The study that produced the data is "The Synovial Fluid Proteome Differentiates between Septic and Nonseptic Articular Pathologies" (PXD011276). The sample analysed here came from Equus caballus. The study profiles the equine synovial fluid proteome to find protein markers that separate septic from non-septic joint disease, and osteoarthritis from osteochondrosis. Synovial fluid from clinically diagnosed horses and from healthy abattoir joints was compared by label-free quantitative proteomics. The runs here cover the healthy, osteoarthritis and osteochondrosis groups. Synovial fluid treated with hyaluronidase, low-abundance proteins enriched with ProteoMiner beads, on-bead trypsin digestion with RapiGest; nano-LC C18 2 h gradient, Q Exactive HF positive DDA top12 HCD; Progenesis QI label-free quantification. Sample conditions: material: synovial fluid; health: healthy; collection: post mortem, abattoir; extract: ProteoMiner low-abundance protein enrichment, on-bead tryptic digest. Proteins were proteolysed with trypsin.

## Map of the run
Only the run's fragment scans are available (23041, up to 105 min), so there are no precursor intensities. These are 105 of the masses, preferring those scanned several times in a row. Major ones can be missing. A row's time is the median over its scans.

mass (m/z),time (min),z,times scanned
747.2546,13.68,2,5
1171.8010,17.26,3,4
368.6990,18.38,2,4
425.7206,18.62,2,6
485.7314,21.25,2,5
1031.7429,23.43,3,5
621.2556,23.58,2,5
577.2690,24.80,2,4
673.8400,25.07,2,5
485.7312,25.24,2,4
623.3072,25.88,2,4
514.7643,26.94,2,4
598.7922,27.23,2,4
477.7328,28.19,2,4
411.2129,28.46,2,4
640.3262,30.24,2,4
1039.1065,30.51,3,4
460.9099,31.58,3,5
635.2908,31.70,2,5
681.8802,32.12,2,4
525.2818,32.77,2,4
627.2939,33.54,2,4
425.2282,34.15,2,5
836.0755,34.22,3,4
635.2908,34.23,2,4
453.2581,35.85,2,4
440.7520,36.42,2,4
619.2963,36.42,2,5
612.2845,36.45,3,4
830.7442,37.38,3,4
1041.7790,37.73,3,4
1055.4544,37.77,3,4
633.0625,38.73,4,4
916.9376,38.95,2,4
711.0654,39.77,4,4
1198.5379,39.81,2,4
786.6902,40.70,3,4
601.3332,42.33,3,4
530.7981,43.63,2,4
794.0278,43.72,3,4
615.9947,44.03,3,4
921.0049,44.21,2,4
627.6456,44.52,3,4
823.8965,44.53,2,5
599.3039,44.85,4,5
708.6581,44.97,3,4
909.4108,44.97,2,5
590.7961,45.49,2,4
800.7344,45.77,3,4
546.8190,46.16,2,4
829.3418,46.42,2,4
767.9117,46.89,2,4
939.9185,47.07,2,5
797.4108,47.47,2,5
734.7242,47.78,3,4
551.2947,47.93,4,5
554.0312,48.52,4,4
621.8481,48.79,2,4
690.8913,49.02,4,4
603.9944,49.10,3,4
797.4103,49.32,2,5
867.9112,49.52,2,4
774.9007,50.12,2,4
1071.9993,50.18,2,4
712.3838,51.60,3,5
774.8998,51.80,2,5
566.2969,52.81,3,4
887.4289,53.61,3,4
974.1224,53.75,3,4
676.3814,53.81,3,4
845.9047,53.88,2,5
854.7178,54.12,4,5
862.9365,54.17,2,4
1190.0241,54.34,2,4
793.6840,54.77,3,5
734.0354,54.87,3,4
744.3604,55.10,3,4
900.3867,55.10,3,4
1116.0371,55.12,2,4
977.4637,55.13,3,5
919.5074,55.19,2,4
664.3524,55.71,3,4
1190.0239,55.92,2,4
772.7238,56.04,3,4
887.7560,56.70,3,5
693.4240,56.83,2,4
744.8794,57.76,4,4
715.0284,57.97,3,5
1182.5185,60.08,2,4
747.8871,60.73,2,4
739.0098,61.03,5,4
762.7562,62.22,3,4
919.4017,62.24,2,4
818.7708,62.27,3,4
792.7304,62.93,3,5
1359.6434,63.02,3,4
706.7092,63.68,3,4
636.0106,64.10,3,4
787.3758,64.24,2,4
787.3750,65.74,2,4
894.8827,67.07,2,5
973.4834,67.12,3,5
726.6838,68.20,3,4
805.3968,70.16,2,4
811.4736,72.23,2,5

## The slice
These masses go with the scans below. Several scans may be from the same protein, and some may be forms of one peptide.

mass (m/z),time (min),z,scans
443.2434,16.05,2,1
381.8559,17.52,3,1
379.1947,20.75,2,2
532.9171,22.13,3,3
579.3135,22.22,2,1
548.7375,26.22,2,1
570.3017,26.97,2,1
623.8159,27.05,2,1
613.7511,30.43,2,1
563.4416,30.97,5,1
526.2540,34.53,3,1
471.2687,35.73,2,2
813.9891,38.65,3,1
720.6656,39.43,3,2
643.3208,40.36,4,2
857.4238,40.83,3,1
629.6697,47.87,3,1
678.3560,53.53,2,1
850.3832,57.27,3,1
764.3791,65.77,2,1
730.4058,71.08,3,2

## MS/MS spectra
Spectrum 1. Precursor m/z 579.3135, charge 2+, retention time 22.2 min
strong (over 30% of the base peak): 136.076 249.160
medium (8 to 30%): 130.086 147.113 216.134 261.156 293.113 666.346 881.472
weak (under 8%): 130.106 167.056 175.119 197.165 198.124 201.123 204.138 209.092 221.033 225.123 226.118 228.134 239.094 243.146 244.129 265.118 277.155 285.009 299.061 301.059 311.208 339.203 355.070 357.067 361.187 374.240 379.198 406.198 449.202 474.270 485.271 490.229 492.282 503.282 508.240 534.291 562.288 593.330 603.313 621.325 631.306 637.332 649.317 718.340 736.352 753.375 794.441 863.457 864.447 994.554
ID: YISKYELNK, 99%
Peak assignments: imm(Y) = 136.08, a2 = 249.16, internal SK = 216.13, y7 = 881.47, y1 = 147.11, y5 = 666.35, y1-NH3 = 130.09, internal YE = 293.11, y2 = 261.16, y3 = 374.24, y2-NH3 = 244.13, b2 = 277.16, y4 = 503.28, internal YEL = 406.20, internal SKYE = 508.24, internal SKY-H2O = 361.19, internal SK-H2O = 198.12, internal SKY = 379.20, internal YE-CO = 265.12, y6 = 794.44, y7-NH3 = 864.45, y4-H2O = 485.27, internal KYEL = 534.29, b5-H2O = 637.33, y7-H2O = 863.46, y5-NH3 = 649.32, b4-H2O = 474.27, y8 = 994.55, b4 = 492.28, internal IS = 201.12, internal LN = 228.13, y2-H2O = 243.15

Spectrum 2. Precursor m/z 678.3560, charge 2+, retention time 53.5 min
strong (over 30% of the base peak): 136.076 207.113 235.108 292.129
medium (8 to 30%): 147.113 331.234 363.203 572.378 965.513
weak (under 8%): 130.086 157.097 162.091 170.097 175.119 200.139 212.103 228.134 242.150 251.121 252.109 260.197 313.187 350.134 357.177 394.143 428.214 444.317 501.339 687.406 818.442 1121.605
ID: YAGVFMDAGLALK, 99%
Peak assignments: imm(Y) = 136.08, b2 = 235.11, a2 = 207.11, b3 = 292.13, y1 = 147.11, y9 = 965.51, y6 = 572.38, y3 = 331.23, y1-NH3 = 130.09, y7 = 687.41, internal AGL = 242.15, y2 = 260.20, internal FMD = 394.14, y8 = 818.44, internal AGLA = 313.19, y11 = 1121.61, internal DAGL = 357.18, y5 = 501.34, internal GV = 157.10, y4 = 444.32, internal AGV = 228.13

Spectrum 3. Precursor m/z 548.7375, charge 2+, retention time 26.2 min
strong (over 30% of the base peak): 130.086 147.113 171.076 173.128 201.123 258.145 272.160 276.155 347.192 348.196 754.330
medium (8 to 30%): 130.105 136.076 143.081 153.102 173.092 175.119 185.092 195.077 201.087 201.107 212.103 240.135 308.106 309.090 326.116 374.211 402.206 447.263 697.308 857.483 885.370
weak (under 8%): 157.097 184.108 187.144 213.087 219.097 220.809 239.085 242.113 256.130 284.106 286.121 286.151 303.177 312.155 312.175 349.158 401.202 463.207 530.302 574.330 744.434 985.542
ID: NPMGFSC[Carbamidomethyl]QR, 90%
Peak assignments: y6 = 754.33, y1 = 175.12, b2-NH3 = 195.08, y7 = 885.37, b3-NH3 = 326.12, b2 = 212.10, y5 = 697.31, y2-NH3 = 286.15, a2 = 184.11, y3 = 463.21, y5²⁺ = 349.16, y2 = 303.18

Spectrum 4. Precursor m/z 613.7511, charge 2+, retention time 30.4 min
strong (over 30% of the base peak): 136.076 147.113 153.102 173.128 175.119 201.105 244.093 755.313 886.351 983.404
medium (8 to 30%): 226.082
ID: ENPMGFSC[Carbamidomethyl]Q[Deamidated]R, 85%; else anything else, 15%
Peak assignments: y6 = 755.31, y1 = 175.12, y7 = 886.35, b2 = 244.09, y8 = 983.40, b2-H2O = 226.08

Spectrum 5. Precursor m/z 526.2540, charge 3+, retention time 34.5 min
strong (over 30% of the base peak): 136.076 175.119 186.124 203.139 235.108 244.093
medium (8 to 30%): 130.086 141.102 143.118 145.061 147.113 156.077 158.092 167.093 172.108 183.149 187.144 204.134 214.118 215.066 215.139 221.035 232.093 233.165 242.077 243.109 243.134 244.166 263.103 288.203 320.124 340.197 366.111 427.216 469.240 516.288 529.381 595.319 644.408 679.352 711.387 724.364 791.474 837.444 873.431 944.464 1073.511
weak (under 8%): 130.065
ID: AGDFLEAH[Carbamidomethyl]YNNLR, 90%
Peak assignments: y1 = 175.12, imm(Y) = 136.08, b3 = 244.09, y8 = 1073.51, y1-NH3 = 158.09, y7 = 944.46, internal GDF = 320.12, y5 = 679.35, y2 = 288.20, y6 = 873.43, y4 = 516.29

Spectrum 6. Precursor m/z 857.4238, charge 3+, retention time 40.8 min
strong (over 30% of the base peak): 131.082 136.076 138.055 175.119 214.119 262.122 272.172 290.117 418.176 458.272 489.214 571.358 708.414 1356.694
ID: [Carbamidomethyl]-TMQAHPYNTLGGSGNYLHLSVPR, 40%; else anything else, 60%
Peak assignments: y6 = 708.41, imm(Y) = 136.08, y2 = 272.17, y5 = 571.36, y4 = 458.27, y1 = 175.12, b3 = 418.18, b2 = 290.12, y13 = 1356.69, a2 = 262.12, a1 = 131.08, b4 = 489.21

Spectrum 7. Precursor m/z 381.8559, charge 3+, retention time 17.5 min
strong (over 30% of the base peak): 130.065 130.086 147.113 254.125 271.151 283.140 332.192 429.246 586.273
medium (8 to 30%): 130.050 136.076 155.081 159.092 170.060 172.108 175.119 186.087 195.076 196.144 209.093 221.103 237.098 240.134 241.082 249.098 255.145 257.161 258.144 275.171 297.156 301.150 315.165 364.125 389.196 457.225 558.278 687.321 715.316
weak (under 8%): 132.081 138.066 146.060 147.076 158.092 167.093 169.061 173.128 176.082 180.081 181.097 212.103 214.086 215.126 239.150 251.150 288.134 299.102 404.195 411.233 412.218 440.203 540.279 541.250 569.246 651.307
ID: NRWEEPGQK, 99%
Peak assignments: y4 = 429.25, b2-NH3 = 254.13, b2 = 271.15, b4 = 586.27, y3 = 332.19, internal PGQ = 283.14, y1 = 147.11, y1-NH3 = 130.09, a4 = 558.28, imm(W) = 159.09, y2-NH3 = 258.14, internal PG = 155.08, y2-H2O = 257.16, internal GQ = 186.09, y3-NH3 = 315.17, a5 = 687.32, b5 = 715.32, y2 = 275.17, b4-NH3 = 569.25, y5-H2O = 540.28, y4-NH3 = 412.22, internal GQ-CO = 158.09, y4-H2O = 411.23, b3-NH3 = 440.20, y4²⁺ = 215.13

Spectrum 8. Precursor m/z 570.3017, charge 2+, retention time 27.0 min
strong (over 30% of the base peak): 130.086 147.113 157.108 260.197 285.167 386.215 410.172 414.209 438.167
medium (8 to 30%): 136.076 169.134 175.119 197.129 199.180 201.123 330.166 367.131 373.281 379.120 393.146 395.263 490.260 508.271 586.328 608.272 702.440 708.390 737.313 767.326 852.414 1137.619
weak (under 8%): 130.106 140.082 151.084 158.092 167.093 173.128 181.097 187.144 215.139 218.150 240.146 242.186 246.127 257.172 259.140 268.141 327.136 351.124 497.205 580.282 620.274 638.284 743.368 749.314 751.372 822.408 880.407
ID: RQESLELIK, carrying an aluminium ion in place of three protons (+23.958 Da) at an undetermined site, 90%
Peak assignments: y1 = 147.11, y1-NH3 = 130.09, a3 = 410.17, b3 = 438.17, b2 = 285.17, y2 = 260.20, b6 = 767.33, y6 = 702.44, y3 = 373.28, internal SL = 201.12, internal SLE = 330.17, a7 = 852.41, b7 = 880.41, b6-H2O = 749.31, internal SL-CO = 173.13, y2-H2O = 242.19, a2 = 257.17, b5 = 638.28, b2-NH3 = 268.14, b5-H2O = 620.27

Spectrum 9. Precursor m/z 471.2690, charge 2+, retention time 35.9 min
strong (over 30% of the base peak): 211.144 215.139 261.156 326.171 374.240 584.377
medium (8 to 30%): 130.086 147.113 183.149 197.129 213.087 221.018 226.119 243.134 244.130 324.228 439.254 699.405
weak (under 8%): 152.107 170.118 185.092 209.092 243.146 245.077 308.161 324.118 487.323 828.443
ID: LEDPLLNK, 99%
Peak assignments: a2 = 215.14, y5 = 584.38, y2 = 261.16, y3 = 374.24, internal PL = 211.14, internal DPL = 326.17, internal PL-CO = 183.15, b2 = 243.13, y1 = 147.11, internal DP = 213.09, y1-NH3 = 130.09, internal DPLL = 439.25, internal PLL = 324.23, y2-NH3 = 244.13, y6 = 699.41, internal ED = 245.08, y4 = 487.32, internal DP-CO = 185.09, y7 = 828.44, y2-H2O = 243.15

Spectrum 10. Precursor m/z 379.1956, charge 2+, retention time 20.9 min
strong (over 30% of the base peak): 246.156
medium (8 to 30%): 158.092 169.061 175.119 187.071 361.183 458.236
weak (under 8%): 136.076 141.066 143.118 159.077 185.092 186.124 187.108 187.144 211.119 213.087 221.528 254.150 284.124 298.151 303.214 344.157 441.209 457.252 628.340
ID: EGIPDAR, 99%
Peak assignments: y2 = 246.16, y4 = 458.24, y3 = 361.18, y1 = 175.12, b2-H2O = 169.06, b2 = 187.07, y1-NH3 = 158.09, internal PD = 213.09, y4-NH3 = 441.21, a2 = 159.08, y3-NH3 = 344.16, internal PD-CO = 185.09, internal PDA = 284.12, y6 = 628.34

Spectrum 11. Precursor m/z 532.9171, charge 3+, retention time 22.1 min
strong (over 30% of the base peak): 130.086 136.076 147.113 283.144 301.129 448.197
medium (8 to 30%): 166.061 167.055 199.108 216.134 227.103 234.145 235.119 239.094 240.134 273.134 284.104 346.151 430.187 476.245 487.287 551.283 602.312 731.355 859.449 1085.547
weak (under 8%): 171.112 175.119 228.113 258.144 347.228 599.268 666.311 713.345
ID: FYHPEKEDGM[Oxidation]LSK, 99%
Peak assignments: imm(Y) = 136.08, a2 = 283.14, y1-NH3 = 130.09, internal YH = 301.13, b3 = 448.20, y1 = 147.11, y2 = 234.15, internal PE-CO = 199.11, internal HP = 235.12, internal PE = 227.10, y5-CH4SO = 487.29, b3-H2O = 430.19, internal YH-CO = 273.13, y2-H2O = 216.13, y8-CH4SO = 859.45, y10-CH4SO = 1085.55, y6-CH4SO = 602.31, y5 = 551.28, internal EK-H2O = 240.13, y7-CH4SO = 731.36, y3 = 347.23, y6 = 666.31, internal EK = 258.14, internal PEKED = 599.27

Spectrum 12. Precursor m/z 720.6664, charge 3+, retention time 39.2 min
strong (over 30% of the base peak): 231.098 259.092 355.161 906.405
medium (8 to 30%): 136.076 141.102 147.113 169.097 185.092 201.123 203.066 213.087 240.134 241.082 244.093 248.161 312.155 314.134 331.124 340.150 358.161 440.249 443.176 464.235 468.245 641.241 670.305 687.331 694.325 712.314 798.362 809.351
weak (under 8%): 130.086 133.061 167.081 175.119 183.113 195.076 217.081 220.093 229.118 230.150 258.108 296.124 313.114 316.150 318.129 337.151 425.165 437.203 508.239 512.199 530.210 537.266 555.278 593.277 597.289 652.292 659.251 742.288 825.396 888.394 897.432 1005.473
ID: EEVPAADLSDQVPDTESETK, 99%
Peak assignments: y8 = 906.41, internal PAAD = 355.16, b2 = 259.09, a2 = 231.10, y6 = 694.33, internal PD = 213.09, b2-H2O = 241.08, y4 = 464.24, y2 = 248.16, internal PA = 169.10, internal DQ = 244.09, internal PAA = 240.13, internal PAADL = 468.25, y7 = 809.35, internal SD = 203.07, internal PDT = 314.13, internal PDTE = 443.18, internal PD-CO = 185.09, y1 = 147.11, b3 = 358.16, internal PA-CO = 141.10, b7 = 712.31, internal SDQ = 331.12, internal LS = 201.12, internal VPD = 312.16, b3-H2O = 340.15, internal PAADLS = 555.28, b6 = 597.29, y8-H2O = 888.39, y1-NH3 = 130.09, internal LS-H2O = 183.11, internal PDT-H2O = 296.12, internal PDTESE = 659.25, y9 = 1005.47, internal DT = 217.08, internal EV = 229.12, internal DLS = 316.15, b5-H2O = 508.24, y5 = 593.28, internal PDTES = 530.21, b4-H2O = 437.20, y2-H2O = 230.15, internal TES = 318.13, internal AAD = 258.11, b8 = 825.40, internal SDQ-H2O = 313.11

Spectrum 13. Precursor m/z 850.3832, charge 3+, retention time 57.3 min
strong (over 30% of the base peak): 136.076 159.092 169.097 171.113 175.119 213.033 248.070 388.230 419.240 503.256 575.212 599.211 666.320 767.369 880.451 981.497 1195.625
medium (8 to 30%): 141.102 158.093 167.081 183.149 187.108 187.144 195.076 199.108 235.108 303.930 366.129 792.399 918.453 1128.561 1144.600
ID: SC[Carbamidomethyl]PTC[Carbamidomethyl]TDSLLNGDFTITYDVNR, 90%
Peak assignments: y6 = 767.37, y1 = 175.12, y3 = 388.23, y7 = 880.45, imm(Y) = 136.08, y5 = 666.32, y8 = 981.50, b2 = 248.07, internal PT-CO = 171.11, internal PTC[Carbamidomethyl]TD = 575.21, y4 = 503.26, y9 = 1128.56, internal PT = 199.11, y1-NH3 = 158.09

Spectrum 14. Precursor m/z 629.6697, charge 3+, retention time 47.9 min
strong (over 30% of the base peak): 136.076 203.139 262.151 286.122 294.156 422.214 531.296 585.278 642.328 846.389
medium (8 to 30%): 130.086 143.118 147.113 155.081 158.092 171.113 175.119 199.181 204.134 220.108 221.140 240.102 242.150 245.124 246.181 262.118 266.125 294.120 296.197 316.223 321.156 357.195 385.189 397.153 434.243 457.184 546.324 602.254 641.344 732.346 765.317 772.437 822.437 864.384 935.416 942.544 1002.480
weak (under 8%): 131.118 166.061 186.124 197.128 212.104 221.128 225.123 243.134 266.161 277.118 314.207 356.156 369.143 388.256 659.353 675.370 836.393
ID: [Carbamidomethyl]-VHQYFNVGLIQPGMVK, 70%; else anything else, 30%
Peak assignments: y5 = 531.30, b3 = 422.21, b4 = 585.28, b2 = 294.16, b6 = 846.39, internal PGM = 286.12, y6-NH3 = 642.33, imm(Y) = 136.08, internal PG = 155.08, y1 = 147.11, internal PGMV = 385.19, y2 = 246.18, b5 = 732.35, b8 = 1002.48, y1-NH3 = 130.09, y9 = 942.54, internal IQ = 242.15, y7 = 772.44, internal FN = 262.12, internal GL-CO = 143.12, y4 = 434.24, internal HQ = 266.13, internal GL = 171.11, y6 = 659.35, a2 = 266.16

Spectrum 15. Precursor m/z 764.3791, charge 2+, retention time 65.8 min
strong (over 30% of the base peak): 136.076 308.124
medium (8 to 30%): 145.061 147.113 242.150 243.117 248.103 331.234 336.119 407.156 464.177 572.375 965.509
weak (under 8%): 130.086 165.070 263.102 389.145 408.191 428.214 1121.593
Compared with scan 2, the neutral mass is about 172.05 Da heavier. Shared peaks include that scan's y1, y3, y6, y9 and y11. Shifted by that mass: that scan's b2 to 407.16 (b3 here), b3 to 464.18 (b4 here).
ID: [Carbamidomethyl]-DYAGVFMDAGLALK, 65%; else D[Carbamidomethyl]YAGVFMDAGLALK, 5%; else anything else, 30%
The doubt is over which residue is modified.
Peak assignments (best match): a2 = 308.12, imm(Y) = 136.08, b2 = 336.12, a1 = 145.06, y1 = 147.11, b3 = 407.16, y9 = 965.51, internal AGL = 242.15, b4 = 464.18, y6 = 572.38, y3 = 331.23, y1-NH3 = 130.09, y11 = 1121.59, b3-H2O = 389.15

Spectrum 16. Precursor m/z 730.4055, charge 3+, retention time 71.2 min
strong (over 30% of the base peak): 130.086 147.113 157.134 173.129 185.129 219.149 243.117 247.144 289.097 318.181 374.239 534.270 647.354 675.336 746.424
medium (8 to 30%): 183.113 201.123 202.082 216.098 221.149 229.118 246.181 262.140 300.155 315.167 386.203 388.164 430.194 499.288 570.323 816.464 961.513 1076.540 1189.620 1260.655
ID: VFALASNLIAIDSQVLC[Carbamidomethyl]GAVK, 99%
Peak assignments: a2 = 219.15, b2 = 247.14, y6 = 647.35, y5 = 534.27, b3 = 318.18, y1 = 147.11, internal AL-CO = 157.13, internal AL = 185.13, y7 = 746.42, y1-NH3 = 130.09, y4 = 374.24, internal C[Carbamidomethyl]GA = 289.10, y10 = 1076.54, b8 = 816.46, y12 = 1260.66, internal SQ = 216.10, y2 = 246.18, internal SN = 202.08, internal LASN = 386.20, internal ID-CO = 201.12, internal SNL = 315.17, internal ID = 229.12, internal DSQV = 430.19, y9 = 961.51, y11 = 1189.62, internal AID = 300.16, internal C[Carbamidomethyl]GAV = 388.16

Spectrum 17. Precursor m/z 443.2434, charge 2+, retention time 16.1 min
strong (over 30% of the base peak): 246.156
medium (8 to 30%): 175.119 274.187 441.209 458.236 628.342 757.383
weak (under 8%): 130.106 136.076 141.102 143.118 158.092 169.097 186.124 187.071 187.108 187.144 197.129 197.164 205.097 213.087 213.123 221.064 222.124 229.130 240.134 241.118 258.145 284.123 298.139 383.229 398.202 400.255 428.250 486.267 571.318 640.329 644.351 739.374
Against scan 10, this peptide measures about 128.10 Da heavier. Recurring here: that scan's y1, y2, y4 and y6.
ID: KEGIPDAR, 99%
Peak assignments: y2 = 246.16, y6 = 628.34, y7 = 757.38, y1 = 175.12, y4 = 458.24, y4-NH3 = 441.21, y1-NH3 = 158.09, y2-NH3 = 229.13, b2-H2O = 240.13, internal PD = 213.09, b2 = 258.15, a4 = 400.26, b2-NH3 = 241.12, b3-NH3 = 298.14, internal PDA = 284.12, y7-H2O = 739.37, internal EG = 187.07, b4 = 428.25, b6 = 640.33, y5 = 571.32

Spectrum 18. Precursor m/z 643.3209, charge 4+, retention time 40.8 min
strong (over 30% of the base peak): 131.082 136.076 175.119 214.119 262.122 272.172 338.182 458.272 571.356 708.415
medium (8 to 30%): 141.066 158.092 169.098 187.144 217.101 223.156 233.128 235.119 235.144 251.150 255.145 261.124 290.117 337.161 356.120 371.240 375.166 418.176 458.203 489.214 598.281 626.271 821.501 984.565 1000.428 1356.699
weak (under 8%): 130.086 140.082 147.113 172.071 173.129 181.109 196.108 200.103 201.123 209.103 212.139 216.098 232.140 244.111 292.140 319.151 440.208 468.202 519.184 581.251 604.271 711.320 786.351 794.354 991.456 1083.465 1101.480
ID: [Carbamidomethyl]-TMQAHPYNTLGGSGNYLHLSVPR, 75%; else anything else, 25%
Peak assignments: imm(Y) = 136.08, y6 = 708.42, y4 = 458.27, y5 = 571.36, y2 = 272.17, a2 = 262.12, a1 = 131.08, internal HLS = 338.18, y1 = 175.12, y7 = 821.50, y1-NH3 = 158.09, y2-NH3 = 255.15, internal QAH = 337.16, internal PY-CO = 233.13, b5 = 626.27, b2 = 290.12, y3 = 371.24, internal LH = 251.15, b3 = 418.18, internal PYN = 375.17, b4 = 489.21, y8 = 984.57, a5 = 598.28, internal LH-CO = 223.16, y13 = 1356.70, b8 = 1000.43, internal PY = 261.12, internal HP = 235.12, internal NT = 216.10, b18-H2O²⁺ = 991.46, internal AH = 209.10, internal MQAH = 468.20, b9 = 1101.48, b9-H2O = 1083.47, internal LS = 201.12, internal AH-CO = 181.11, internal QA = 200.10, internal GN = 172.07, internal LS-CO = 173.13

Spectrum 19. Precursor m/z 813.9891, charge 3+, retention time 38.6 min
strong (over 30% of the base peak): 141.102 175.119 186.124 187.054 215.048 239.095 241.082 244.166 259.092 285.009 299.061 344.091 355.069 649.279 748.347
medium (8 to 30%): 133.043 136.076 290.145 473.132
ID: C[Pyro-carbamidomethyl]AEESC[Carbamidomethyl]FMHQADDKVTEEDR, 40%; else anything else, 60%
Peak assignments: y1 = 175.12, y5 = 649.28, b2 = 215.05, a2 = 187.05, b3 = 344.09, internal EE-H2O = 241.08, y6 = 748.35, internal EE = 259.09, y2 = 290.15, imm(C(cam)) = 133.04, b4 = 473.13

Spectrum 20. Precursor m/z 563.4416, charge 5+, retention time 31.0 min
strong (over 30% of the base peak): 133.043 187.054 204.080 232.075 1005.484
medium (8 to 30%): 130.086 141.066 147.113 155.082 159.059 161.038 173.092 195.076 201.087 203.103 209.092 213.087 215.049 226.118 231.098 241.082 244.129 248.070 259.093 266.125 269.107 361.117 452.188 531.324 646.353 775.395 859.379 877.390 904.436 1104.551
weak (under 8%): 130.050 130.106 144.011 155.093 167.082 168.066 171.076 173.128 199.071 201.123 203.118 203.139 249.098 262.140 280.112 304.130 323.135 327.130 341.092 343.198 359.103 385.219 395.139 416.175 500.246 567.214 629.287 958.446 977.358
ID: C[Carbamidomethyl]AEESC[Carbamidomethyl]FMHQADDKVTEEDRLDK, 90%
Peak assignments: a2 = 204.08, a1 = 133.04, y8 = 1005.48, b2 = 232.08, y1-NH3 = 130.09, internal TE = 231.10, y1 = 147.11, b3 = 361.12, internal AE-CO = 173.09, internal MH = 269.11, internal EE-H2O = 241.08, y7 = 904.44, y6 = 775.40, y2-H2O = 244.13, internal HQAD = 452.19, internal TE-H2O = 213.09, internal HQ = 266.13, internal TE-CO = 203.10, internal SC[Carbamidomethyl] = 248.07, y5 = 646.35, internal AE = 201.09, y9 = 1104.55, internal EE = 259.09, y4 = 531.32, y2 = 262.14, internal VT-CO = 173.13, internal SC[Carbamidomethyl]F = 395.14, internal DRL = 385.22, internal FMH = 416.18, internal DKV = 343.20, internal DRLD = 500.25, internal VT = 201.12

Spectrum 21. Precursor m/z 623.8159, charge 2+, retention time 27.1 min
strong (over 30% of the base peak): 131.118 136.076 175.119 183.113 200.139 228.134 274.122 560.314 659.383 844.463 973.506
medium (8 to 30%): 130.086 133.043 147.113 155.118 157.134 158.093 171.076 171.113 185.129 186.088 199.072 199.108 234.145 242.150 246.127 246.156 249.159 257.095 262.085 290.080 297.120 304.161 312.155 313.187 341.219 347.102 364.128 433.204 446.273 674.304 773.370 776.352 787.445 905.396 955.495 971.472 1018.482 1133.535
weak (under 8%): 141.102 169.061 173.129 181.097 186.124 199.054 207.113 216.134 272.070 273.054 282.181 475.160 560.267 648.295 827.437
ID: IC[Carbamidomethyl]EGQVNSLAR, 99%
Peak assignments: y9 = 973.51, y8 = 844.46, y1 = 175.12, y5 = 560.31, y6 = 659.38, b2 = 274.12, imm(C(cam)) = 133.04, y10 = 1133.54, y4 = 446.27, internal C[Carbamidomethyl]EG = 347.10, y7 = 787.45, a2 = 246.13, y1-NH3 = 158.09, y2 = 246.16, y9-H2O = 955.50, internal C[Carbamidomethyl]EGQ = 475.16, y8-NH3 = 827.44

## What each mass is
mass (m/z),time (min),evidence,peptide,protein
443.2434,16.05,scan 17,KEGIPDAR,Complement C3 (A0A9L0RG95)
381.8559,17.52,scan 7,NRWEEPGQK,Complement C3 (A0A9L0RG95)
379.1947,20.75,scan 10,EGIPDAR,Complement C3 (A0A9L0RG95)
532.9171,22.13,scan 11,FYHPEKEDGM[Oxidation]LSK,Complement C3 (A0A9L0RG95)
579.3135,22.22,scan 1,YISKYELNK,Complement C3 (A0A9L0RG95)
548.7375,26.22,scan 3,NPMGFSC[Carbamidomethyl]QR,Complement C3 (A0A9L0RG95)
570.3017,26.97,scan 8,"RQESLELIK and an aluminium ion in place of three protons (+23.958 Da), position not fixed by the fragments",Complement C3 (A0A9L0RG95)
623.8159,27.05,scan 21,IC[Carbamidomethyl]EGQVNSLAR,Complement C3 (A0A9L0RG95)
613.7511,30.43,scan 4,ENPMGFSC[Carbamidomethyl]Q[Deamidated]R,Complement C3 (A0A9L0RG95)
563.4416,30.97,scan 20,C[Carbamidomethyl]AEESC[Carbamidomethyl]FMHQADDKVTEEDRLDK,Complement C3 (A0A9L0RG95)
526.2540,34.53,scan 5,AGDFLEAH[Carbamidomethyl]YNNLR,Complement C3 (A0A9L0RG95)
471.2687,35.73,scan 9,LEDPLLNK,Complement C3 (A0A9L0RG95)
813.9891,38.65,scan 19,C[Pyro-carbamidomethyl]AEESC[Carbamidomethyl]FMHQADDKVTEEDR (only a guess),"Complement C3 (A0A9L0RG95), if the peptide is right"
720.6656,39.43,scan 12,EEVPAADLSDQVPDTESETK,Complement C3 (A0A9L0RG95)
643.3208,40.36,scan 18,[Carbamidomethyl]-TMQAHPYNTLGGSGNYLHLSVPR (uncertain),"Complement C3 (A0A9L0RG95), if the peptide is right"
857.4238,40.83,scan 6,[Carbamidomethyl]-TMQAHPYNTLGGSGNYLHLSVPR (only a guess),"Complement C3 (A0A9L0RG95), if the peptide is right"
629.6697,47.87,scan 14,[Carbamidomethyl]-VHQYFNVGLIQPGMVK (uncertain),"Complement C3 (A0A9L0RG95), if the peptide is right"
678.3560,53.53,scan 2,YAGVFMDAGLALK,Complement C3 (A0A9L0RG95)
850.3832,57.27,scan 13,SC[Carbamidomethyl]PTC[Carbamidomethyl]TDSLLNGDFTITYDVNR,ITIH3
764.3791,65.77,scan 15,[Carbamidomethyl]-DYAGVFMDAGLALK (uncertain),"Complement C3 (A0A9L0RG95), if the peptide is right"
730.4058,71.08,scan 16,VFALASNLIAIDSQVLC[Carbamidomethyl]GAVK,Complement C3 (A0A9L0RG95)

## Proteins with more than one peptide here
- Scans 1, 2, 3, 4, 5, 7, 8, 9, 10, 11, 12, 16, 17, 20 and 21: 15 peptides of Complement C3 (C3, A0A9L0RG95). These scans cover residues 500-507, 707-719, 773-782, 1033-1052, 1115-1123, 1158-1178, 1230-1240, 1245-1257, 1275-1282, 1291-1299, 1501-1509, 1565-1577 and 1586-1608 of its 1736 residues. Scans 6, 14, 15, 18 and 19 may belong here too.